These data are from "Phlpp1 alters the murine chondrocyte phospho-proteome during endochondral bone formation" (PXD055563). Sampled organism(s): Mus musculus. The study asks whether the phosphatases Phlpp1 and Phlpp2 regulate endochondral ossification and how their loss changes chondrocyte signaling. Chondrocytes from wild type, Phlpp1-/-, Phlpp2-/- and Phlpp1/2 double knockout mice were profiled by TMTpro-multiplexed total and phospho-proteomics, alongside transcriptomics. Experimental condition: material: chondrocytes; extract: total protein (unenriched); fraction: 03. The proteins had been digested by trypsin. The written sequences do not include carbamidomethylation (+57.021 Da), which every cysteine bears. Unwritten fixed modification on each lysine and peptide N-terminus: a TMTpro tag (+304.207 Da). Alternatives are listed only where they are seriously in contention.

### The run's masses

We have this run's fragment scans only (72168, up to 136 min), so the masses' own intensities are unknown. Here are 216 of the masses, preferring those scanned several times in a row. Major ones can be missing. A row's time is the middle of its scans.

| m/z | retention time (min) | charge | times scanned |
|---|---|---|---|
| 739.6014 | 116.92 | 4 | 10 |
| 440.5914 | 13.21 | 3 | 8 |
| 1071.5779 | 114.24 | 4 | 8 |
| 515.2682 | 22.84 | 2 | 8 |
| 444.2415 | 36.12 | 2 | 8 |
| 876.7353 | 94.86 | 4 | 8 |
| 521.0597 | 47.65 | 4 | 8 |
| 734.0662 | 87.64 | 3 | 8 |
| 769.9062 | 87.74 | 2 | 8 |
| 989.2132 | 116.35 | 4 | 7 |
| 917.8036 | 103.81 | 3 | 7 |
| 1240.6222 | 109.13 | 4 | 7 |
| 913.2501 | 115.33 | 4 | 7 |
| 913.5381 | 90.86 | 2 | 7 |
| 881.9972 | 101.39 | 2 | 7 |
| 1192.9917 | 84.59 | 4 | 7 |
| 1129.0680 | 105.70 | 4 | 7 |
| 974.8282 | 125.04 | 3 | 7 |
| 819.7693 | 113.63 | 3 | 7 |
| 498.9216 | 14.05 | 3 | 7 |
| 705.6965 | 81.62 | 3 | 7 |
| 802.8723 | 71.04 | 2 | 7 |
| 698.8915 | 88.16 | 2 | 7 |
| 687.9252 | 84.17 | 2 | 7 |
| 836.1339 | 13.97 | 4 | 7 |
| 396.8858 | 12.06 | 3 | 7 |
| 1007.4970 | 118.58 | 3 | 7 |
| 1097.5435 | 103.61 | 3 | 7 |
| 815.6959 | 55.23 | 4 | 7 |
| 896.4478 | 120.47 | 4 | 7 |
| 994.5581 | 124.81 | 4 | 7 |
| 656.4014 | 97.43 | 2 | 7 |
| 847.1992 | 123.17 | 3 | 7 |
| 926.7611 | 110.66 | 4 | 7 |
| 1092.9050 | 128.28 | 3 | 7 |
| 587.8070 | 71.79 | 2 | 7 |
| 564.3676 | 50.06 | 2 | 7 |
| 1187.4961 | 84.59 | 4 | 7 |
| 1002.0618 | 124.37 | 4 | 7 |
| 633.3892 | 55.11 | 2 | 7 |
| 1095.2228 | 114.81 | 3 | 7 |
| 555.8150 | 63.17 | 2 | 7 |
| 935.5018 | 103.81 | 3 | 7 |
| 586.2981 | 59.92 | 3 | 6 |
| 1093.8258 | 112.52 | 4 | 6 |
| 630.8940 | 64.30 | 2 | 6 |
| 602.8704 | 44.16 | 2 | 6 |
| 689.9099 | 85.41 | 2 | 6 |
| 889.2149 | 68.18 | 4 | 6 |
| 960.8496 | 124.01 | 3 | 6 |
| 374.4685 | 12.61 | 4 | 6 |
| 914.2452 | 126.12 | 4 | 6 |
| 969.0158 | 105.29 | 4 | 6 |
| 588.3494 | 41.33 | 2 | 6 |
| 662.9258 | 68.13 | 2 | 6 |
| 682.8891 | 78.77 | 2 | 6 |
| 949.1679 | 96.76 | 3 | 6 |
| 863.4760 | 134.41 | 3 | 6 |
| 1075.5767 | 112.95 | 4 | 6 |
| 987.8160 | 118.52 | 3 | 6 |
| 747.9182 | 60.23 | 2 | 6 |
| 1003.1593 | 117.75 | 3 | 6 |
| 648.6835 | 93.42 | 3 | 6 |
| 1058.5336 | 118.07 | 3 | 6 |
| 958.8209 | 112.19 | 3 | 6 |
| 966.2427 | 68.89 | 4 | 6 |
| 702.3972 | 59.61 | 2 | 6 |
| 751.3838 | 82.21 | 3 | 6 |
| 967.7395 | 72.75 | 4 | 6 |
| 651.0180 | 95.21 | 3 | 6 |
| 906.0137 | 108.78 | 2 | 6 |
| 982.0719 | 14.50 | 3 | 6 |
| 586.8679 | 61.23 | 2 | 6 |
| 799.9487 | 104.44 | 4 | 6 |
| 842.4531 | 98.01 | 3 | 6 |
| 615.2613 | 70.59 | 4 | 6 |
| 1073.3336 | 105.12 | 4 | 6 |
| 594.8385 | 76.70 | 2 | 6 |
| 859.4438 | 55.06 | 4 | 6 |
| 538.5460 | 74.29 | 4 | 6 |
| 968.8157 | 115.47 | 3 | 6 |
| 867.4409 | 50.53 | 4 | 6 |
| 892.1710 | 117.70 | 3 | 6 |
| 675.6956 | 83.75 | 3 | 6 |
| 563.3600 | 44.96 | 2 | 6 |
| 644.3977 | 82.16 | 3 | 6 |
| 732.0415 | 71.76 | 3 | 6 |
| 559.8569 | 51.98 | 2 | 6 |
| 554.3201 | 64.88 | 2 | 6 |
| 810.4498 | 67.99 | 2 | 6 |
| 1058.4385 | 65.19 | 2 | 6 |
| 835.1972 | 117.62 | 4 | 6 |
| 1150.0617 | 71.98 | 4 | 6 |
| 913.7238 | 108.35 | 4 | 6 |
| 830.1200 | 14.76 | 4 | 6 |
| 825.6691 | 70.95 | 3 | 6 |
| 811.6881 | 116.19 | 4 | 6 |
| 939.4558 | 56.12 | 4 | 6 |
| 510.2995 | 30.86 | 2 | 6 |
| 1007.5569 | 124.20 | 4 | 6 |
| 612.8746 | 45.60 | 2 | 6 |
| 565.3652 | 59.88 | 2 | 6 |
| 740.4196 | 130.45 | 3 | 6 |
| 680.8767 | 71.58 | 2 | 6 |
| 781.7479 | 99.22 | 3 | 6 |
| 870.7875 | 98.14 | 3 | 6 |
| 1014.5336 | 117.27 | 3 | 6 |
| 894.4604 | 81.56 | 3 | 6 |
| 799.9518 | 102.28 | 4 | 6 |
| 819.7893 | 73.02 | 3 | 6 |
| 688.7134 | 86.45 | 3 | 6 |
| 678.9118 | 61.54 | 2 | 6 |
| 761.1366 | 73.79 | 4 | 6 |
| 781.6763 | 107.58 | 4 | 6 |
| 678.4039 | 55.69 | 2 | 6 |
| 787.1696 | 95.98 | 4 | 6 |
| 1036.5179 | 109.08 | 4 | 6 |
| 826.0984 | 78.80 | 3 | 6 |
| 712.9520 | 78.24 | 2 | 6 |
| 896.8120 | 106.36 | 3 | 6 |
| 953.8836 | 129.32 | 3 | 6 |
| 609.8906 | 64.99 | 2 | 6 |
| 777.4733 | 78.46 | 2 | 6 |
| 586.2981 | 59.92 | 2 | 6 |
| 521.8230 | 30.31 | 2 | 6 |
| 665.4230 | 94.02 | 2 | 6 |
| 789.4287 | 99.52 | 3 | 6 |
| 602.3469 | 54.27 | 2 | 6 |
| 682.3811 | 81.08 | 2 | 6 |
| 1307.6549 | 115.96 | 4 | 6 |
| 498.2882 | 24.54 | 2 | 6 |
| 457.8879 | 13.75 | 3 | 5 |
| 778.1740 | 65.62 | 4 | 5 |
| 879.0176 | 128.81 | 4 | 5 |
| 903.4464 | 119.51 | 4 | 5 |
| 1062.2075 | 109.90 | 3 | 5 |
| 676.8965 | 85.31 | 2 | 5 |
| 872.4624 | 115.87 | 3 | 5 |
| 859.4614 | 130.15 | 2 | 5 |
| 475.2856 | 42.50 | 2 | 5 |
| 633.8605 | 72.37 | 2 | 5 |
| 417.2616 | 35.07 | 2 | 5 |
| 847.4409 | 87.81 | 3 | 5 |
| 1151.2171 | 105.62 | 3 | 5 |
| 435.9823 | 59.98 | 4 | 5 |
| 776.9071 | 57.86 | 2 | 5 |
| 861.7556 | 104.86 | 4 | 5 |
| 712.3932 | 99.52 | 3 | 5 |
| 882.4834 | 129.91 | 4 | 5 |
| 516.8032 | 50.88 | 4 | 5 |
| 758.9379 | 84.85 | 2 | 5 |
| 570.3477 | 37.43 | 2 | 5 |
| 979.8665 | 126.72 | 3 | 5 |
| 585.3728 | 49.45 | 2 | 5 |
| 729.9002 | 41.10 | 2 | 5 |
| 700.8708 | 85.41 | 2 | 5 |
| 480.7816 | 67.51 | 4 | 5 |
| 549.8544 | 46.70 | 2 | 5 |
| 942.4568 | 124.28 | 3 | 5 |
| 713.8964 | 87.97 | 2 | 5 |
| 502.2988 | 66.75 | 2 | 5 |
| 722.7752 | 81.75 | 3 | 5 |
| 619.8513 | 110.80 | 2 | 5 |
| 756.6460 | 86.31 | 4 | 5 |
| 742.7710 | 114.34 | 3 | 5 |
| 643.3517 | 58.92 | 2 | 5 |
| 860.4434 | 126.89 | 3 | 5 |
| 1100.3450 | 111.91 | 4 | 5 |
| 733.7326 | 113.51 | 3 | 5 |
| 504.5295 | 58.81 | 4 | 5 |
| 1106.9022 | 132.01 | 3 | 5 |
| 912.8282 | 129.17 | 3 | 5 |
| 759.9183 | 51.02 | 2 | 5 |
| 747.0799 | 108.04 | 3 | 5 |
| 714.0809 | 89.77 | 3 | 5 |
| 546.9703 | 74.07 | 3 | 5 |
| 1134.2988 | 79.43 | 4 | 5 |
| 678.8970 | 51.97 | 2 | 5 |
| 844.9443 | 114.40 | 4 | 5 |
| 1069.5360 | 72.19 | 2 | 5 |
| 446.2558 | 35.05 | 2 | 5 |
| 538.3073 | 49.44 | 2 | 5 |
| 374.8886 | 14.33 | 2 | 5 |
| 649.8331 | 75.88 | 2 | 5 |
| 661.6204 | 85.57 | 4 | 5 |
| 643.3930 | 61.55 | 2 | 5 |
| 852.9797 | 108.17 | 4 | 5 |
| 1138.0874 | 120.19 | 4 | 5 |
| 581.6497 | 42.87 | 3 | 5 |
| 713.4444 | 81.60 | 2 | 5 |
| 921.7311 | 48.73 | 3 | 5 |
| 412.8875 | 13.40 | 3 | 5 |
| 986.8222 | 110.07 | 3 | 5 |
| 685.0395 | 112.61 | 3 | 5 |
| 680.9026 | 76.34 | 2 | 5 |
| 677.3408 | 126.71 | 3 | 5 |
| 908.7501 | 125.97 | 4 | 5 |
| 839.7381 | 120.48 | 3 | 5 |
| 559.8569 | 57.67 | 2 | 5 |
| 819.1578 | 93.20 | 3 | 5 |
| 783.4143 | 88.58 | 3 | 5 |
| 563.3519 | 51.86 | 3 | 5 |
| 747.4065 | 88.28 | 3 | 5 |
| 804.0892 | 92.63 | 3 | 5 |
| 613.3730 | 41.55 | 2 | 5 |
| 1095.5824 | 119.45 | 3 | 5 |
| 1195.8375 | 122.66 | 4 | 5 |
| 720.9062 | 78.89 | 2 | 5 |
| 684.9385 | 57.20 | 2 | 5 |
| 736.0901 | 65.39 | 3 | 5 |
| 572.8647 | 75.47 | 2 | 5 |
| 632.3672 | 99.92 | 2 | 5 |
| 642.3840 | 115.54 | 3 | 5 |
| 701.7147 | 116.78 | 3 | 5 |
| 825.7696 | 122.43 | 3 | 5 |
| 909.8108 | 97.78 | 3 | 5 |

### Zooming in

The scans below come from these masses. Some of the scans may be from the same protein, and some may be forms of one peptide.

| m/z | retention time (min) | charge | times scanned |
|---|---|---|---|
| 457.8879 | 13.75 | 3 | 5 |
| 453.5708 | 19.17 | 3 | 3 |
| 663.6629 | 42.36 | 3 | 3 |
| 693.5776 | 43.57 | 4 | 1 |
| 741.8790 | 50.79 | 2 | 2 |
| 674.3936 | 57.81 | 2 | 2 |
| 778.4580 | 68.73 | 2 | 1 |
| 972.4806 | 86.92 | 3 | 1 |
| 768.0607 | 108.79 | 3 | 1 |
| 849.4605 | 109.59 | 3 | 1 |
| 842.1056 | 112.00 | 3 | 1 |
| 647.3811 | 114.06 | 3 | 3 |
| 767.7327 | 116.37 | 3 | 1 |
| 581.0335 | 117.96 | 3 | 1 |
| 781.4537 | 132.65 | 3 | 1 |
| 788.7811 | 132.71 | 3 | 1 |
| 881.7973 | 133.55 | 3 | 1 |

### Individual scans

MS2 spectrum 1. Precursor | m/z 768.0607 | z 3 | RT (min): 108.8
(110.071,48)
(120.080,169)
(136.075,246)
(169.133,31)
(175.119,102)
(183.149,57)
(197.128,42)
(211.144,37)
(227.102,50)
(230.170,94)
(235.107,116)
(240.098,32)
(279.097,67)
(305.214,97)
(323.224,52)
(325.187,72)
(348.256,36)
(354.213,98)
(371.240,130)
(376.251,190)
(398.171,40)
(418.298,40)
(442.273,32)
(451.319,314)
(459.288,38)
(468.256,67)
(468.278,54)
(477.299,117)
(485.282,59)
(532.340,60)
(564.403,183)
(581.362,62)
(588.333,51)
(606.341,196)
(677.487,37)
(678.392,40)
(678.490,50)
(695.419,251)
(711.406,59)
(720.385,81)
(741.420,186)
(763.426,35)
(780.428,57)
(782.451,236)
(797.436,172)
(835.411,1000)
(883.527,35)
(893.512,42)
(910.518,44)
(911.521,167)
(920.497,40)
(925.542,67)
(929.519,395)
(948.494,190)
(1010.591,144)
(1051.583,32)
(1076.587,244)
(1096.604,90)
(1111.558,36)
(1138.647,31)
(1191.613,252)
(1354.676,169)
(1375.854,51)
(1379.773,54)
Rank 1: ATENDIYN[+0.9840]FFSPLNPVR
How sure: 99%
Close rivals: -
Assigned peaks:
  835.411 b(5)
  929.519 y(8)
  1191.613 y(10)
  695.419 y(6)
  136.075 Imm-Y
  1076.587 y(9)
  782.451 y(7)
  606.341 b(3)
  948.494 b(6)
  376.251 b(1)
  1354.676 y(11)
  120.080 Imm-F
  371.240 y(3)
  477.299 b(2)
  235.107 int FS
  175.119 y(1)
  354.213 y(3)-NH3
  305.214 intact tag
  720.385 b(4)
  325.187 int PLN
  468.256 y(4)-NH3
  279.097 int YN[+0.9840]
  485.282 y(4)
  183.149 int PL-CO
  588.333 b(3)-H2O
  197.128 int PV
  678.392 y(6)-NH3
  920.497 a(6)
  459.288 b(2)-H2O
  211.144 int PL
  1111.558 b(7)
  348.256 a(1)
  169.133 int PV-CO

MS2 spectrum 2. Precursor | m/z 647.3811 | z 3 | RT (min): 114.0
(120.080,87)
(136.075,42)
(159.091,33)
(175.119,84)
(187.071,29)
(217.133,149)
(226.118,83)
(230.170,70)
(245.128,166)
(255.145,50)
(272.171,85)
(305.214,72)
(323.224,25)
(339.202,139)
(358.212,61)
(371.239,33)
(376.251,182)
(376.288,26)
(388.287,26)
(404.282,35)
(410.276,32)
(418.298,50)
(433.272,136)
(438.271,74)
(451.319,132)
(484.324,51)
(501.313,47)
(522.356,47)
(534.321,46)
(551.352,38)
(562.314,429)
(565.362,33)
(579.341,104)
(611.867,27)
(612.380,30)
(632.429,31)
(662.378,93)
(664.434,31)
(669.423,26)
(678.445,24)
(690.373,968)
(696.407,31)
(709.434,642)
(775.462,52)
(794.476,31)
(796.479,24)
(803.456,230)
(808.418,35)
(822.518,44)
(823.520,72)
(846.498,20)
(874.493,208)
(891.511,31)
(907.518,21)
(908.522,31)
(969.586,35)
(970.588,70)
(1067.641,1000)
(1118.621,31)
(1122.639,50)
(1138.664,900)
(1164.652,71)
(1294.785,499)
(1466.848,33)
Rank 1: AGEQLAPFLPQLVPR
How sure: 99%
Close rivals: -
Assigned peaks:
  690.373 b(4)
  709.434 y(6)
  562.314 b(3)
  803.456 b(5)
  874.493 b(6)
  376.251 b(1)
  245.128 int PF
  217.133 int PF-CO
  339.202 int LPQ
  433.272 b(2)
  662.378 a(4)
  120.080 Imm-F
  272.171 y(2)
  175.119 y(1)
  226.118 int PQ
  438.271 int PQLV
  305.214 intact tag
  358.212 int PFL
  775.462 a(5)
  484.324 y(4)
  255.145 y(2)-NH3
  534.321 a(3)
  822.518 y(7)
  969.586 y(8)
  371.239 y(3)
  696.407 int PFLPQL
  1118.621 b(8)
  612.380 y(5)
  187.071 int GE
  846.498 a(6)

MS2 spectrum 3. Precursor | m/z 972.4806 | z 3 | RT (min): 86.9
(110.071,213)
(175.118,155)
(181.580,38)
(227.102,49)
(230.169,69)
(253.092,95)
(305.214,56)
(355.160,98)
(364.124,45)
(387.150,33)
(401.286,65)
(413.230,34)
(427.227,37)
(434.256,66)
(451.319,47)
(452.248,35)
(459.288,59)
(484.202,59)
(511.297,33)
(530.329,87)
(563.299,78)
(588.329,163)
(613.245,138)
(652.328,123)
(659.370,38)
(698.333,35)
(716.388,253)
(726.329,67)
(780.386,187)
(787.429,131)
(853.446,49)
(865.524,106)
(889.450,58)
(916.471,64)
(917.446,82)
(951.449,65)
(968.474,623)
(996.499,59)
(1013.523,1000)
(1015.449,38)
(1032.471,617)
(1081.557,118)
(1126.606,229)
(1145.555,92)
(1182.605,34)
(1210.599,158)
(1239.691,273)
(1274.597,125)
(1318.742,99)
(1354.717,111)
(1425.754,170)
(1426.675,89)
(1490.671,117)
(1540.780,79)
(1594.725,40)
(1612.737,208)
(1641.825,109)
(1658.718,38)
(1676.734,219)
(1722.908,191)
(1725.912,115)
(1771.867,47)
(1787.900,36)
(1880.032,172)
Rank 1: M[+15.9949]AEQHDLETDADLLPEQEEIIR
How sure: 99%
Close rivals: -
Assigned peaks:
  1013.523 y(8)
  968.474 b(6)-CH4SO
  1032.471 b(6)
  1239.691 y(10)
  716.388 b(4)-CH4SO
  1126.606 y(9)
  1676.734 b(12)
  110.071 Imm-H
  1612.737 b(12)-CH4SO
  780.386 b(4)
  1425.754 y(12)
  588.329 b(3)-CH4SO
  1210.599 b(8)-CH4SO
  175.118 y(1)
  613.245 int PEQEE
  787.429 y(6)
  1274.597 b(8)
  652.328 b(3)
  1081.557 b(7)-CH4SO
  1490.671 b(10)
  1354.717 y(11)
  1641.825 y(14)
  355.160 int PEQ
  253.092 int HD
  1145.555 b(7)
  1426.675 b(10)-CH4SO
  530.329 y(4)
  917.446 b(5)
  1540.780 y(13)
  726.329 int PEQEEI
  401.286 y(3)
  916.471 y(7)
  484.202 int PEQE
  996.499 y(8)-NH3
  459.288 b(2)-CH4SO
  889.450 a(5)
  305.214 intact tag
  853.446 b(5)-CH4SO
  227.102 int PE
  1658.718 b(12)-H2O
  659.370 y(5)
  1015.449 b(6)-NH3
  452.248 b(1)
  387.150 int EQE

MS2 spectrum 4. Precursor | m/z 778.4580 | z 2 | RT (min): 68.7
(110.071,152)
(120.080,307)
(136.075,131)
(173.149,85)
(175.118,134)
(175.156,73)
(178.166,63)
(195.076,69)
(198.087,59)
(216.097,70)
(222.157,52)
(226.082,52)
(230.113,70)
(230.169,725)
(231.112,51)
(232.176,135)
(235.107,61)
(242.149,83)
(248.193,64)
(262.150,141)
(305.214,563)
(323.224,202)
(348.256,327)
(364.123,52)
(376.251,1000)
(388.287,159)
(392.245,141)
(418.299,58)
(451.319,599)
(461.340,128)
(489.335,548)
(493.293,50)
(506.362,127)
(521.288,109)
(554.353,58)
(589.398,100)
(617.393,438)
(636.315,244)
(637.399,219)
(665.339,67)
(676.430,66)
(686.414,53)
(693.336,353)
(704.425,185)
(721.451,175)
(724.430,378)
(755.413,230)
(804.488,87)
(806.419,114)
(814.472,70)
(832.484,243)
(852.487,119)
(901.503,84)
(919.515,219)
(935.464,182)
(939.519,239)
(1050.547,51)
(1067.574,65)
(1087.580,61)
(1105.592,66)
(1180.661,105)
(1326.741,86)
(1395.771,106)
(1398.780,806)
Rank 1: ALQSQSWK
How sure: 99%
Close rivals: -
Assigned peaks:
  376.251 b(1)
  451.319 y(1)
  305.214 intact tag
  489.335 b(2)
  617.393 b(3)
  724.430 y(3)
  348.256 a(1)
  832.484 b(5)
  939.519 y(5)
  637.399 y(2)
  919.515 b(6)
  704.425 b(4)
  461.340 a(2)
  852.487 y(4)
  1180.661 y(7)
  589.398 a(3)
  804.488 a(5)
  901.503 b(6)-H2O
  242.149 int LQ
  814.472 b(5)-H2O
  216.097 int QS
  676.430 a(4)
  1105.592 b(7)
  1067.574 y(6)
  1087.580 b(7)-H2O
  198.087 int QS-H2O
  686.414 b(4)-H2O
  1050.547 y(6)-NH3

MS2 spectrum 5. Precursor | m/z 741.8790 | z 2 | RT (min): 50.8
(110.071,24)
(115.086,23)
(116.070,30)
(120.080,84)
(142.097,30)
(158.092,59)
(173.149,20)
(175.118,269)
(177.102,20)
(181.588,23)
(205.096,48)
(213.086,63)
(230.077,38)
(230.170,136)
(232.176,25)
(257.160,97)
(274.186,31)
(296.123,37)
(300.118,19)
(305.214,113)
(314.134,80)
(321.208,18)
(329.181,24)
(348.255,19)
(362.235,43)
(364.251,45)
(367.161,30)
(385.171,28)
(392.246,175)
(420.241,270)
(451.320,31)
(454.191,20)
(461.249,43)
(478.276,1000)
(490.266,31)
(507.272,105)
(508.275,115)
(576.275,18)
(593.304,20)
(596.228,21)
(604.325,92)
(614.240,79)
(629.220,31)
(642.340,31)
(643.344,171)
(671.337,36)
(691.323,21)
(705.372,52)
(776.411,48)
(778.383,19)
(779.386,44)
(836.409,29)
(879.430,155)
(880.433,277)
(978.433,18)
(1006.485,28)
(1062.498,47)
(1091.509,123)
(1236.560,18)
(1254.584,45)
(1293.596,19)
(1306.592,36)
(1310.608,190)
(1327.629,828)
Rank 1: SPDTANDGFVR
How sure: 99%
Close rivals: -
Assigned peaks:
  478.276 y(4)
  175.118 y(1)
  392.246 b(1)
  879.430 y(8)
  1091.509 y(10)
  305.214 intact tag
  257.160 y(2)-NH3
  604.325 b(3)
  120.080 Imm-F
  314.134 int PDT
  614.240 int PDTAND
  213.086 int PD
  158.092 y(1)-NH3
  705.372 b(4)
  205.096 int GF
  776.411 b(5)
  1062.498 b(8)
  364.251 a(1)
  461.249 y(4)-NH3
  230.077 int ND
  296.123 int PDT-H2O
  274.186 y(2)
  385.171 int PDTA
  177.102 int GF-CO
  593.304 y(5)
  778.383 y(7)
  576.275 y(5)-NH3

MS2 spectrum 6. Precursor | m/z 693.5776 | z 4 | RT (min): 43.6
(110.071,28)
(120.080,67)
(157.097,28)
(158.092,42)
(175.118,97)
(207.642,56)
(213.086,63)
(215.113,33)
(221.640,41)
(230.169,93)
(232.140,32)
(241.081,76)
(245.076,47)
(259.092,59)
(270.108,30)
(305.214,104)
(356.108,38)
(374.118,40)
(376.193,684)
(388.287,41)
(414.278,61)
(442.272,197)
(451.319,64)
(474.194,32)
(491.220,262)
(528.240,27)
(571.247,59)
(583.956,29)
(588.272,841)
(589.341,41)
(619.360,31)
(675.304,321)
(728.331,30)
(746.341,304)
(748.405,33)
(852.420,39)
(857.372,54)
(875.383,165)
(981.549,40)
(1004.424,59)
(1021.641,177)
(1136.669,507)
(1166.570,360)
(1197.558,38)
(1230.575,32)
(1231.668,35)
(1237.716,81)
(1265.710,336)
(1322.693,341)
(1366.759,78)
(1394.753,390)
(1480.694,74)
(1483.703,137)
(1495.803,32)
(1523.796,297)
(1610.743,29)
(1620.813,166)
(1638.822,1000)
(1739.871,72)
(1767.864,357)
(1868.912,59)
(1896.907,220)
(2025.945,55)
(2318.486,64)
Rank 1: HFKDEEEDEEEASPDGSGR
How sure: 99%
Close rivals: -
Assigned peaks:
  1638.822 b(8)
  588.272 y(6)
  376.193 y(4)
  1136.669 b(4)
  1394.753 b(6)
  1767.864 b(9)
  1265.710 b(5)
  675.304 y(7)
  746.341 y(8)
  1523.796 b(7)
  491.220 y(5)
  1896.907 b(10)
  442.272 b(1)
  1021.641 b(3)
  1620.813 b(8)-H2O
  875.383 y(9)
  305.214 intact tag
  175.118 y(1)
  1237.716 a(5)
  1366.759 a(6)
  241.081 int EE-H2O
  1739.871 a(9)
  120.080 Imm-F
  213.086 int PD
  414.278 a(1)
  259.092 int EE
  571.247 y(6)-NH3
  1868.912 a(10)
  1004.424 y(10)
  2025.945 b(11)
  857.372 y(9)-H2O
  245.076 int DE
  158.092 y(1)-NH3
  589.341 b(2)
  221.640 b(1)²⁺
  374.118 int DEE
  356.108 int DEE-H2O
  215.113 y(2)-NH3
  474.194 y(5)-NH3
  232.140 y(2)
  1495.803 a(7)
  270.108 int PDG
  110.071 Imm-H

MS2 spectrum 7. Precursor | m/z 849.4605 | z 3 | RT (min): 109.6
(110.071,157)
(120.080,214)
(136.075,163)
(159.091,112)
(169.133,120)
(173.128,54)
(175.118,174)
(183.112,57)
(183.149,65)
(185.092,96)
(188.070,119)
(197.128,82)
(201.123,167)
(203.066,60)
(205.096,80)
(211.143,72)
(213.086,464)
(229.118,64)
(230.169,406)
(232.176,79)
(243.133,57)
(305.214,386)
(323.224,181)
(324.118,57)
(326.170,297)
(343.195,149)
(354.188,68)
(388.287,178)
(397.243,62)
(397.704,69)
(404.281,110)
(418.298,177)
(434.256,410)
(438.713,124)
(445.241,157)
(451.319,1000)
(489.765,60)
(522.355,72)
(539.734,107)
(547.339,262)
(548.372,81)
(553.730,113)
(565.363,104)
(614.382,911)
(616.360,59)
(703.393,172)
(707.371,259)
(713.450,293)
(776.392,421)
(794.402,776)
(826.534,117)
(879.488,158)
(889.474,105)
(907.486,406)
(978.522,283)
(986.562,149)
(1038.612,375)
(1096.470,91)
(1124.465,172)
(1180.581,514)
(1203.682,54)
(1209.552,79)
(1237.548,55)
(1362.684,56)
Rank 1: ELCSLASDLSQPDLVYK
How sure: 99%
Close rivals: -
Assigned peaks:
  451.319 y(1)
  614.382 y(2)
  794.402 b(4)
  1180.581 b(8)
  213.086 int PD
  776.392 b(4)-H2O
  434.256 b(1)
  907.486 b(5)
  305.214 intact tag
  1038.612 y(6)
  326.170 int PDL
  713.450 y(3)
  978.522 b(6)
  547.339 b(2)
  707.371 b(3)
  201.123 int SL
  136.075 Imm-Y
  879.488 a(5)
  826.534 y(4)
  889.474 b(5)-H2O
  185.092 int PD-CO
  229.118 int DL
  203.066 int SD
  183.112 int SL-H2O
  1362.684 b(10)-H2O
  173.128 int SL-CO

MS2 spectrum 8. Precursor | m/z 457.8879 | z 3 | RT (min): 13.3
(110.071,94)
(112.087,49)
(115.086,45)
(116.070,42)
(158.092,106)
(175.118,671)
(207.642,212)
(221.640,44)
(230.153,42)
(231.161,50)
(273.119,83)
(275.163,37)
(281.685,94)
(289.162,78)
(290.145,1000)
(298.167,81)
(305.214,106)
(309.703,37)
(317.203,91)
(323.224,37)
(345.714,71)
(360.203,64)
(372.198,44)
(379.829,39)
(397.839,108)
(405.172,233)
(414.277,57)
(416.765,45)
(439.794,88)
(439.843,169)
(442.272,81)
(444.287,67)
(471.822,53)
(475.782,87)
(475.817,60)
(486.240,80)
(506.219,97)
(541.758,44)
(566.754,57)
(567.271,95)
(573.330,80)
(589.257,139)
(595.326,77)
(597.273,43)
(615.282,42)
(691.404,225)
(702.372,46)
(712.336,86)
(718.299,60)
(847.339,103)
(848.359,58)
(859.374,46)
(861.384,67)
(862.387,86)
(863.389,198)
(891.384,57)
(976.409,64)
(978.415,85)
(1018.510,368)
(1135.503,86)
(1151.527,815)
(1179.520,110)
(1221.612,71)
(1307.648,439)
Rank 1: REEM[+15.9949]TDDR
How sure: 99%
Close rivals: -
Assigned peaks:
  290.145 y(2)
  175.118 y(1)
  1018.510 b(6)-CH4SO
  405.172 y(3)
  691.404 a(3)
  589.257 y(5)-CH4SO
  1179.520 b(7)-H2O
  158.092 y(1)-NH3
  305.214 intact tag
  847.339 y(7)-CH4SO
  506.219 y(4)
  273.119 y(2)-NH3
  573.330 b(2)-NH3
  360.203 b(3)²⁺
  718.299 y(6)-CH4SO
  231.161 b(1)²⁺
  112.087 Imm-R-NH3
  702.372 b(3)-NH3
  541.758 b(6)²⁺

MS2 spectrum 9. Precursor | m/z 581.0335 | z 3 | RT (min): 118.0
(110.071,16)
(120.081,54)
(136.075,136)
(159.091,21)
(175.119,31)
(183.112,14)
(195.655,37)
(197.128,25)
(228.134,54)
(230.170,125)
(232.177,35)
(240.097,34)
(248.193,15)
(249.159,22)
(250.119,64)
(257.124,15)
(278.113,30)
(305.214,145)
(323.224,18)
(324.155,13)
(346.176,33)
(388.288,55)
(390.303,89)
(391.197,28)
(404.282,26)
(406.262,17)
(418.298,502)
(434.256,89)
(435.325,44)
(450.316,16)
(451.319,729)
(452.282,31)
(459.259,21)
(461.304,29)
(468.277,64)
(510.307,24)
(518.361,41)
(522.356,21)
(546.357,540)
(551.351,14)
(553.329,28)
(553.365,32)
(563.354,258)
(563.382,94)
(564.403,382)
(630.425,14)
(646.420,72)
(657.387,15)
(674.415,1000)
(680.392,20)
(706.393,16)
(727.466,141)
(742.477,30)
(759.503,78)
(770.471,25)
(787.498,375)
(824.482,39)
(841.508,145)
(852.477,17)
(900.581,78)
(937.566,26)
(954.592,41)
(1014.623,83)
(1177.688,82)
Rank 1: IQQILNYIK
How sure: 99%
Close rivals: -
Assigned peaks:
  674.415 b(3)
  451.319 y(1)
  546.357 b(2)
  418.298 b(1)
  564.403 y(2)
  787.498 b(4)
  841.508 y(4)
  305.214 intact tag
  727.466 y(3)
  136.075 Imm-Y
  390.303 a(1)
  1014.623 b(6)
  1177.688 b(7)
  900.581 b(5)
  759.503 a(4)
  646.420 a(3)
  250.119 int NY-CO
  228.134 int LN
  954.592 y(5)
  518.361 a(2)
  824.482 y(4)-NH3
  278.113 int NY
  391.197 int LNY
  937.566 y(5)-NH3
  770.471 b(4)-NH3
  657.387 b(3)-NH3
  257.124 int QQ

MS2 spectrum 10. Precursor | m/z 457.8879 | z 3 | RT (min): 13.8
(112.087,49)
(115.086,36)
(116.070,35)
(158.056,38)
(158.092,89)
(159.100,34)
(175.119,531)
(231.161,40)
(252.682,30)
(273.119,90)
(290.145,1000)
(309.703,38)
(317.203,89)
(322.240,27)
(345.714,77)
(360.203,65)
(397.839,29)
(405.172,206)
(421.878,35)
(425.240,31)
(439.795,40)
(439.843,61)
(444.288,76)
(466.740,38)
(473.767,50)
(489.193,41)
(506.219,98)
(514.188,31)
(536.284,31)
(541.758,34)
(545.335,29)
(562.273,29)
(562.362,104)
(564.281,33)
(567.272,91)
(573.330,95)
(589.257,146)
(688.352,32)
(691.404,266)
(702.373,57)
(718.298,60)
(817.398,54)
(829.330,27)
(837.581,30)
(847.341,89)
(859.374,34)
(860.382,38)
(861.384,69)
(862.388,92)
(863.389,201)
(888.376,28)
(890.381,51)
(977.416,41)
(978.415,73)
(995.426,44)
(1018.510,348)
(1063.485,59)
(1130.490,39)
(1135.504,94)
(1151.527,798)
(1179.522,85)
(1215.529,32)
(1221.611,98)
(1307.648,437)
The same precursor as scan 8. Recurring here: scan 8's b(1)²⁺, b(3)²⁺, b(6)²⁺, y(1), y(2), y(3) and y(4).
Rank 1: REEM[+15.9949]TDDR
How sure: 99%
Close rivals: -
Assigned peaks:
  290.145 y(2)
  175.119 y(1)
  1018.510 b(6)-CH4SO
  691.404 a(3)
  405.172 y(3)
  589.257 y(5)-CH4SO
  562.362 a(2)
  506.219 y(4)
  573.330 b(2)-NH3
  273.119 y(2)-NH3
  847.341 y(7)-CH4SO
  158.092 y(1)-NH3
  1179.522 b(7)-H2O
  360.203 b(3)²⁺
  718.298 y(6)-CH4SO
  702.373 b(3)-NH3
  112.087 Imm-R-NH3
  489.193 y(4)-NH3
  231.161 b(1)²⁺
  541.758 b(6)²⁺

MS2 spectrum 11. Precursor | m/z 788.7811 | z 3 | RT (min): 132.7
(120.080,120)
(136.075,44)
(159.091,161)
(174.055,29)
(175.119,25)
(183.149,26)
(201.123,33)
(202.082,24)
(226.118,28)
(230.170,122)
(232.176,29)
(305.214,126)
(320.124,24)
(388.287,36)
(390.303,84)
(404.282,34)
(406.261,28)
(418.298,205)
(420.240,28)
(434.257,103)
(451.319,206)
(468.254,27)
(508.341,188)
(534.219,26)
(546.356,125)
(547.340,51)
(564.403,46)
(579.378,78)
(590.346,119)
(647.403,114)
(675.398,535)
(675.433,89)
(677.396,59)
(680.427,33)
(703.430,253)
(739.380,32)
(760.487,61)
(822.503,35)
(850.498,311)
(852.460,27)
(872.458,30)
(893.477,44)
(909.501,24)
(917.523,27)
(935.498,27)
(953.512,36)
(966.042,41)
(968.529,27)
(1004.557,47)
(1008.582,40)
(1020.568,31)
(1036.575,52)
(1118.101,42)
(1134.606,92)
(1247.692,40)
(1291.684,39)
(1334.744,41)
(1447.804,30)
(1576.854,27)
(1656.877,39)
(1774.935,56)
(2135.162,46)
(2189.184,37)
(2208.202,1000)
Rank 1: ELQLESLLGAFESLGK and a sodium ion in place of a proton (+21.982 Da), position not fixed by the fragments
How sure: 90%
Close rivals: -
Assigned peaks:
  675.398 b(3)
  451.319 y(1)
  508.341 y(2)
  305.214 intact tag
  120.080 Imm-F
  647.403 a(3)
  434.257 b(1)
  1134.606 y(8)
  547.340 b(2)
  1004.557 b(6)
  966.042 y(15)²⁺
  1247.692 y(9)
  1656.877 b(12)
  1447.804 y(11)
  406.261 a(1)
  1576.854 y(12)
  917.523 b(5)
  909.501 y(14)²⁺

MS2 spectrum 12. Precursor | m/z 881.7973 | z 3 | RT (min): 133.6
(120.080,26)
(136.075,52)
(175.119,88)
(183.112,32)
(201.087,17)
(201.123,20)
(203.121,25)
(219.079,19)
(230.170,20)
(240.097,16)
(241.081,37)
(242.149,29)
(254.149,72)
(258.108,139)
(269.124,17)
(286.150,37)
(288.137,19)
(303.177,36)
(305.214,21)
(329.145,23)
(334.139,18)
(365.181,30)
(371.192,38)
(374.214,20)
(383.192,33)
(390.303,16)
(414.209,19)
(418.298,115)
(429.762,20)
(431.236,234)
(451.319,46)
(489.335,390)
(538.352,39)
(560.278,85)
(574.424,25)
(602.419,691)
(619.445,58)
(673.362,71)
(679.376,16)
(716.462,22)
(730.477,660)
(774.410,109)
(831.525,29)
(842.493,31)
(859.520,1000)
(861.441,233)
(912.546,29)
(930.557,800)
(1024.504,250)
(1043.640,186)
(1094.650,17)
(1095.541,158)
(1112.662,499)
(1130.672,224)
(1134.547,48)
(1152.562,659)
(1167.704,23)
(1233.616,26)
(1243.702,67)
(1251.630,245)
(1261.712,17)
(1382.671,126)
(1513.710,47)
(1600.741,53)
Rank 1: LAIQEALSMMVGAYSTLEGAQR
How sure: 99%
Close rivals: -
Assigned peaks:
  859.520 b(5)
  930.557 b(6)
  602.419 b(3)
  730.477 b(4)
  1152.562 y(11)
  1112.662 b(8)-H2O
  489.335 b(2)
  1024.504 y(9)
  1251.630 y(12)
  431.236 y(4)
  861.441 y(8)
  1130.672 b(8)
  1043.640 b(7)
  1095.541 y(10)
  258.108 int QE
  1382.671 y(13)
  418.298 b(1)
  774.410 y(7)
  175.119 y(1)
  560.278 y(5)
  673.362 y(6)
  1243.702 b(9)-H2O
  1600.741 y(15)
  136.075 Imm-Y
  1134.547 y(11)-H2O
  1513.710 y(14)
  371.192 int IQE
  286.150 y(2)-NH3
  303.177 y(2)
  183.112 int LS-H2O
  842.493 b(5)-NH3
  912.546 b(6)-H2O
  242.149 int IQ
  831.525 a(5)
  1233.616 y(12)-H2O
  574.424 a(3)
  329.145 int QEA
  305.214 intact tag
  374.214 y(3)
  201.123 int LS
  288.137 int MVG
  219.079 int SM
  414.209 y(4)-NH3
  201.087 int EA
  1261.712 b(9)
  240.097 int QE-H2O
  390.303 a(1)

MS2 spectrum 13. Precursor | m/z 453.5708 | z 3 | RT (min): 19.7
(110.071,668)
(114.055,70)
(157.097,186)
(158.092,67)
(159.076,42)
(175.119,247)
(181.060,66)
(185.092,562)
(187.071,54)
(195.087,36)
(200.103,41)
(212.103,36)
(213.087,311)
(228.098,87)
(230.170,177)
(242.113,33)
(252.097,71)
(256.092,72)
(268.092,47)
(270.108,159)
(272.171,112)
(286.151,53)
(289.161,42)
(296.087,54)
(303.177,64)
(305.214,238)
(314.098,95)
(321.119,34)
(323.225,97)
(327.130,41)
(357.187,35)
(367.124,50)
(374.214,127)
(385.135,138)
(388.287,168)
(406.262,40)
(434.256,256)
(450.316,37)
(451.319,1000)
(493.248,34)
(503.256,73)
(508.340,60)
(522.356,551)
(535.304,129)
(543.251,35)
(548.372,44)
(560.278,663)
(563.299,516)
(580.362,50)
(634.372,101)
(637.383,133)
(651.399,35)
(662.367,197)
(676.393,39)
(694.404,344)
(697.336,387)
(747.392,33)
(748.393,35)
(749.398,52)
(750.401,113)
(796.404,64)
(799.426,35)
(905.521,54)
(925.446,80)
Rank 1: EEVHGEAQR
How sure: 99%
Close rivals: -
Assigned peaks:
  110.071 Imm-H
  560.278 y(5)
  563.299 b(2)
  697.336 y(6)
  434.256 b(1)
  175.119 y(1)
  305.214 intact tag
  662.367 b(3)
  535.304 a(2)
  374.214 y(3)
  634.372 a(3)
  925.446 y(8)
  503.256 y(4)
  158.092 y(1)-NH3
  796.404 y(7)
  303.177 y(2)
  187.071 int GE
  286.151 y(2)-NH3
  159.076 int GE-CO
  200.103 int AQ
  406.262 a(1)
  195.087 int HG
  357.187 y(3)-NH3
  543.251 y(5)-NH3
  799.426 b(4)
  493.248 b(6)²⁺

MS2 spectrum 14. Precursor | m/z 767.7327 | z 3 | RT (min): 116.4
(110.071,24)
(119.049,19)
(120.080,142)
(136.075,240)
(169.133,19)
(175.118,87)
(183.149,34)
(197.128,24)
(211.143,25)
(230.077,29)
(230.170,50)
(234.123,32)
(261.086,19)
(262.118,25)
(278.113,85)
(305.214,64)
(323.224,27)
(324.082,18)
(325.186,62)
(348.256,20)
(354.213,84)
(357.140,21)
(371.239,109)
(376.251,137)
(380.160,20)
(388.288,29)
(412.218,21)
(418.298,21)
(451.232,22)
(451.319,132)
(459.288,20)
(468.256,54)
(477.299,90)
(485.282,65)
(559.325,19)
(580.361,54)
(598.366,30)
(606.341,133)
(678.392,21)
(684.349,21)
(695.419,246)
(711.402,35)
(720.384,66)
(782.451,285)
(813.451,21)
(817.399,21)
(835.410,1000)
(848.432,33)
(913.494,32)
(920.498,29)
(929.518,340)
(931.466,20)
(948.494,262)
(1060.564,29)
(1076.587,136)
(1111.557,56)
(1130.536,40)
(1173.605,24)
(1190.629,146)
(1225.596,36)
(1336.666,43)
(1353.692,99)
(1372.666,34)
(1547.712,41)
Relative to scan 1, this peptide measures about 0.98 Da lighter. Shared peaks include scan 1's b(7), y(1), y(3), y(4), y(6), y(7), y(8) and y(9). Shifted by that mass: scan 1's y(10) to 1190.629, y(11) to 1353.692.
Rank 1: ATENDIYNFFSPLNPVR
How sure: 99%
Close rivals: -
Assigned peaks:
  835.410 b(5)
  929.518 y(8)
  782.451 y(7)
  948.494 b(6)
  695.419 y(6)
  136.075 Imm-Y
  1190.629 y(10)
  120.080 Imm-F
  376.251 b(1)
  1076.587 y(9)
  606.341 b(3)
  371.239 y(3)
  1353.692 y(11)
  477.299 b(2)
  175.118 y(1)
  278.113 int YN
  354.213 y(3)-NH3
  720.384 b(4)
  485.282 y(4)
  305.214 intact tag
  325.186 int PLN
  1111.557 b(7)
  468.256 y(4)-NH3
  1336.666 y(11)-NH3
  1225.596 b(8)
  1372.666 b(9)
  183.149 int PL-CO
  848.432 y(14)²⁺
  234.123 int NF-CO
  598.366 y(5)
  920.498 a(6)
  230.077 int ND
  262.118 int NF
  211.143 int PL
  1173.605 y(10)-NH3
  197.128 int PV
  412.218 int SPLN
  817.399 b(5)-H2O
  678.392 y(6)-NH3
  459.288 b(2)-H2O
  348.256 a(1)
  931.466 b(6)-NH3
  169.133 int PV-CO

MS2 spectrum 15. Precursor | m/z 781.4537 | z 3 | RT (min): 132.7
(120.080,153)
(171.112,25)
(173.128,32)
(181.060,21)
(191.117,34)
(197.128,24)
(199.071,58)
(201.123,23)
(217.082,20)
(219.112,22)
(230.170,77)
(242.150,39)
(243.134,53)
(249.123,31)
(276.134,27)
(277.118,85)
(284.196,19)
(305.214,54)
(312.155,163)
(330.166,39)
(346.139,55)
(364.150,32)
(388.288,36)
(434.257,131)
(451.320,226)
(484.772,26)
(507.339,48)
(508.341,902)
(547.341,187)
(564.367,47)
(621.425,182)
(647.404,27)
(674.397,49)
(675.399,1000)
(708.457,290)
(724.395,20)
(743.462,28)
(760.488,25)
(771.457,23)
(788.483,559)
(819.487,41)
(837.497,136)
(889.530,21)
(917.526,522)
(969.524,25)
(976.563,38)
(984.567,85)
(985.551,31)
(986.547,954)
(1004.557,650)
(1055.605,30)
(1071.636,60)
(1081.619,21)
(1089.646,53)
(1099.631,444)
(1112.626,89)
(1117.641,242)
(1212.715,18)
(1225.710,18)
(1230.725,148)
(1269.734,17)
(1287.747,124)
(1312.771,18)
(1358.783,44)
Compared with scan 11, the neutral mass is about 21.98 Da lighter. Recurring here: that scan's b(1), b(2), b(3), b(5), b(6), y(1) and y(2). Moved by the same mass: scan 11's y(8) to 1112.626, y(9) to 1225.710.
Rank 1: ELQLESLLGAFESLGK
How sure: 99%
Close rivals: -
Assigned peaks:
  675.399 b(3)
  986.547 b(6)-H2O
  508.341 y(2)
  1004.557 b(6)
  788.483 b(4)
  917.526 b(5)
  1099.631 b(7)-H2O
  708.457 y(4)
  1117.641 b(7)
  451.320 y(1)
  547.341 b(2)
  621.425 y(3)
  312.155 int LES-H2O
  120.080 Imm-F
  1230.725 b(8)
  837.497 y(5)
  434.257 b(1)
  1287.747 b(9)
  1112.626 y(8)
  984.567 y(6)
  277.118 int FE
  199.071 int ES-H2O
  346.139 int FES-H2O
  305.214 intact tag
  1089.646 a(7)
  243.134 int LE
  1358.783 b(10)
  819.487 y(5)-H2O
  330.166 int LES
  242.150 int LQ
  976.563 a(6)
  191.117 int AF-CO
  364.150 int FES
  173.128 int SL-CO
  249.123 int FE-CO
  1055.605 y(7)
  647.404 a(3)
  276.134 int GAF
  171.112 int LG
  760.488 a(4)
  771.457 b(4)-NH3
  201.123 int SL
  219.112 int AF
  889.530 a(5)
  217.082 int ES
  284.196 int LLG
  1225.710 y(9)
  1212.715 b(8)-H2O
  1269.734 b(9)-H2O

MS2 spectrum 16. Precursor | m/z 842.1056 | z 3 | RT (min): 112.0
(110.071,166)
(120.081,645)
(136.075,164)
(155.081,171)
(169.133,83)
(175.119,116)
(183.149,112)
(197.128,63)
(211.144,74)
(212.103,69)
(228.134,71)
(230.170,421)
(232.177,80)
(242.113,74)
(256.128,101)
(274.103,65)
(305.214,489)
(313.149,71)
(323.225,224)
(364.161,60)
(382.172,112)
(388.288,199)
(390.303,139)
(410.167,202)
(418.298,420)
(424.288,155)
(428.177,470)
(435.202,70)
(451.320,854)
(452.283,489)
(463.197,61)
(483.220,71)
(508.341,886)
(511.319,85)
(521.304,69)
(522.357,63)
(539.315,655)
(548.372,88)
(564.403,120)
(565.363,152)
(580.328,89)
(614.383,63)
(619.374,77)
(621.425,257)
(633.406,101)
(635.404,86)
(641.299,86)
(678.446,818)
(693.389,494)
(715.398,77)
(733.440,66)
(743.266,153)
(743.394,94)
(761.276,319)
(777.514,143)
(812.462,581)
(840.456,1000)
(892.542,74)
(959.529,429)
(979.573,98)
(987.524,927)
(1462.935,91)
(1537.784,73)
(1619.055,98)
Rank 1: FSPGFFPGTGDMSDVGLGK
How sure: 99%
Close rivals: -
Assigned peaks:
  840.456 b(5)
  987.524 b(6)
  508.341 y(2)
  451.320 y(1)
  678.446 y(4)
  539.315 b(2)
  120.081 Imm-F
  812.462 a(5)
  693.389 b(4)
  305.214 intact tag
  452.283 b(1)
  428.177 int PGTGD
  959.529 a(6)
  621.425 y(3)
  155.081 int PG
  424.288 a(1)
  777.514 y(5)
  256.128 int PGT
  979.573 y(7)
  511.319 a(2)
  242.113 int SPG
  892.542 y(6)
  1537.784 y(13)
  228.134 int GLG
  313.149 int PGTG
  521.304 b(2)-H2O
  274.103 int TGD

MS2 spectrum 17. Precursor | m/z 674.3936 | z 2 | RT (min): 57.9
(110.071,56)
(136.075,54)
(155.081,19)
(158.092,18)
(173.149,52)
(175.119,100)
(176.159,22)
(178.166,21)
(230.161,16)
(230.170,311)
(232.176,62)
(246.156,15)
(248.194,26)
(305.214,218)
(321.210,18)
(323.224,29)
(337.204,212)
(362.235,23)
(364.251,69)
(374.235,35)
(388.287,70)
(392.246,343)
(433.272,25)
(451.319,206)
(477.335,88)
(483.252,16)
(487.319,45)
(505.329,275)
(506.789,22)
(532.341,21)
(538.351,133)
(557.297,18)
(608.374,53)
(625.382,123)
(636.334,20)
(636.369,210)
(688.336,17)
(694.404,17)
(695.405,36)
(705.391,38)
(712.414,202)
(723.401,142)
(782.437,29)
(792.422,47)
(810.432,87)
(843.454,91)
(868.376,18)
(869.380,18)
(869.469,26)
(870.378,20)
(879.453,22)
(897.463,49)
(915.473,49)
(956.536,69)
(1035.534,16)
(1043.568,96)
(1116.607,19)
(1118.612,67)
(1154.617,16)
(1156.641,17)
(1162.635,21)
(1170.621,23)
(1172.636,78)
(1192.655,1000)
Rank 1: SLMSSSK
How sure: 99%
Close rivals: -
Assigned peaks:
  392.246 b(1)
  505.329 b(2)
  305.214 intact tag
  636.369 b(3)
  451.319 y(1)
  712.414 y(4)
  723.401 b(4)
  538.351 y(2)
  625.382 y(3)
  843.454 y(5)
  477.335 a(2)
  810.432 b(5)
  364.251 a(1)
  956.536 y(6)
  608.374 a(3)
  897.463 b(6)
  792.422 b(5)-H2O
  487.319 b(2)-H2O
  705.391 b(4)-H2O
  695.405 a(4)
  782.437 a(5)
  869.469 a(6)
  879.453 b(6)-H2O
  694.404 y(4)-H2O

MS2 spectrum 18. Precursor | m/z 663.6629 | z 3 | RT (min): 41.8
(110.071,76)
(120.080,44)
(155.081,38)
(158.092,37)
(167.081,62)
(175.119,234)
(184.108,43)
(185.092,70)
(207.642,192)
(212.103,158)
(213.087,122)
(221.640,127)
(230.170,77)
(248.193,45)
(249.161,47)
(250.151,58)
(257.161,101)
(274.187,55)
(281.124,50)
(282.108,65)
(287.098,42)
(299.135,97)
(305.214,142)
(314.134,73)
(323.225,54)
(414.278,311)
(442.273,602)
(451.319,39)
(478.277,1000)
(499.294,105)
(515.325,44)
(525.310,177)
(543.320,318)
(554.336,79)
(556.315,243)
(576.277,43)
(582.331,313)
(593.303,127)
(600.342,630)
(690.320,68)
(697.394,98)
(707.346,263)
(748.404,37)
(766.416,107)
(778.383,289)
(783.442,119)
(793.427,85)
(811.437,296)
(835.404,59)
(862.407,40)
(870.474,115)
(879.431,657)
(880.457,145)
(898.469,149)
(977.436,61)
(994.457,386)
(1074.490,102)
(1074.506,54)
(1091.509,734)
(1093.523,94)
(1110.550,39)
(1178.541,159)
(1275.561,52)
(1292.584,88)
Against scan 5, the neutral mass is about 506.22 Da heavier. The peaks in common include scan 5's y(1), y(2), y(4), y(5), y(7), y(8) and y(10). Shifted by that mass: scan 5's b(1) to 898.469 (b(6) here), b(3) to 1110.550 (b(8) here).
Rank 1: HTGPNSPDTANDGFVR
How sure: 99%
Close rivals: -
Assigned peaks:
  478.277 y(4)
  1091.509 y(10)
  879.431 y(8)
  600.342 b(3)
  442.273 b(1)
  994.457 y(9)
  543.320 b(2)
  582.331 b(3)-H2O
  414.278 a(1)
  811.437 b(5)
  778.383 y(7)
  707.346 y(6)
  175.119 y(1)
  525.310 b(2)-H2O
  1178.541 y(11)
  212.103 int PN
  898.469 b(6)
  880.457 b(6)-H2O
  305.214 intact tag
  221.640 b(1)²⁺
  593.303 y(5)
  213.087 int PD
  783.442 a(5)
  870.474 a(6)
  1074.490 y(10)-NH3
  257.161 y(2)-NH3
  697.394 b(4)
  299.135 int PNS
  1093.523 b(8)-NH3
  1292.584 y(12)
  793.427 b(5)-H2O
  110.071 Imm-H
  314.134 int PDT
  185.092 int SP
  690.320 y(6)-NH3
  167.081 int SP-H2O
  977.436 y(9)-NH3
  274.187 y(2)
  1275.561 y(12)-NH3
  281.124 int PNS-H2O
  515.325 a(2)
  120.080 Imm-F
  576.277 y(5)-NH3
  184.108 int PN-CO
  287.098 int NDG
  862.407 y(8)-NH3
  1110.550 b(8)
  155.081 int GP
  158.092 y(1)-NH3

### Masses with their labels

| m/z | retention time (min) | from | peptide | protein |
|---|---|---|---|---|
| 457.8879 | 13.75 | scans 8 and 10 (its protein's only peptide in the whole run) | REEM[+15.9949]TDDR | Naa40 (rests on one peptide) |
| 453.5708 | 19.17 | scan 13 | EEVHGEAQR | Ecpas |
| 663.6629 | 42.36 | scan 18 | HTGPNSPDTANDGFVR | Hnrnph1 (or a close relative) |
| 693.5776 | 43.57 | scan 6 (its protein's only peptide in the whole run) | HFKDEEEDEEEASPDGSGR | Zbtb7a (rests on one peptide) |
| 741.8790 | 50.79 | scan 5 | SPDTANDGFVR | Hnrnph1 (or a close relative) |
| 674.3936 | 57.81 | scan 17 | SLMSSSK | Ecpas |
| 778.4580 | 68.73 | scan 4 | ALQSQSWK | Ecpas |
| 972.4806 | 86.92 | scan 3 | M[+15.9949]AEQHDLETDADLLPEQEEIIR | Ecpas |
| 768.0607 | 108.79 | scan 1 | ATENDIYN[+0.9840]FFSPLNPVR | Hnrnph1 (or a close relative) |
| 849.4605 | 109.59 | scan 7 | ELCSLASDLSQPDLVYK | Ecpas |
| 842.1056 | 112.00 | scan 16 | FSPGFFPGTGDMSDVGLGK | Hdac8 |
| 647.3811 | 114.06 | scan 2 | AGEQLAPFLPQLVPR | Ecpas |
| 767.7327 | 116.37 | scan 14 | ATENDIYNFFSPLNPVR | Hnrnph1 (or a close relative) |
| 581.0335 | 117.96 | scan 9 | IQQILNYIK | Hdac8 |
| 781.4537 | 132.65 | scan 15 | ELQLESLLGAFESLGK | Ecpas |
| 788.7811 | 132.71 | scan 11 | ELQLESLLGAFESLGK and a sodium ion in place of a proton (+21.982 Da), position not fixed by the fragments | Ecpas |
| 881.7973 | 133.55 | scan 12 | LAIQEALSMMVGAYSTLEGAQR | Ecpas |

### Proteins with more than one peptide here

- Scans 1, 5, 14 and 18: 3 peptides of Heterogeneous nuclear ribonucleoprotein H (Hnrnph1, O35737). These scans cover residues 99-114 and 300-316 of its 449 residues. Each could also come from a close relative.
- Scans 2, 3, 4, 7, 11, 12, 13, 15 and 17: 8 peptides of Proteasome adapter and scaffold protein ECM29 (Ecpas, Q6PDI5). These scans cover residues 452-473, 523-531, 695-701, 766-787, 1063-1079, 1107-1121, 1530-1537 and 1681-1696 of its 1840 residues.
- Scans 9 and 16: 2 peptides of Histone deacetylase 8 (Hdac8, Q8VH37). These scans cover residues 203-221 and 362-370 of its 377 residues.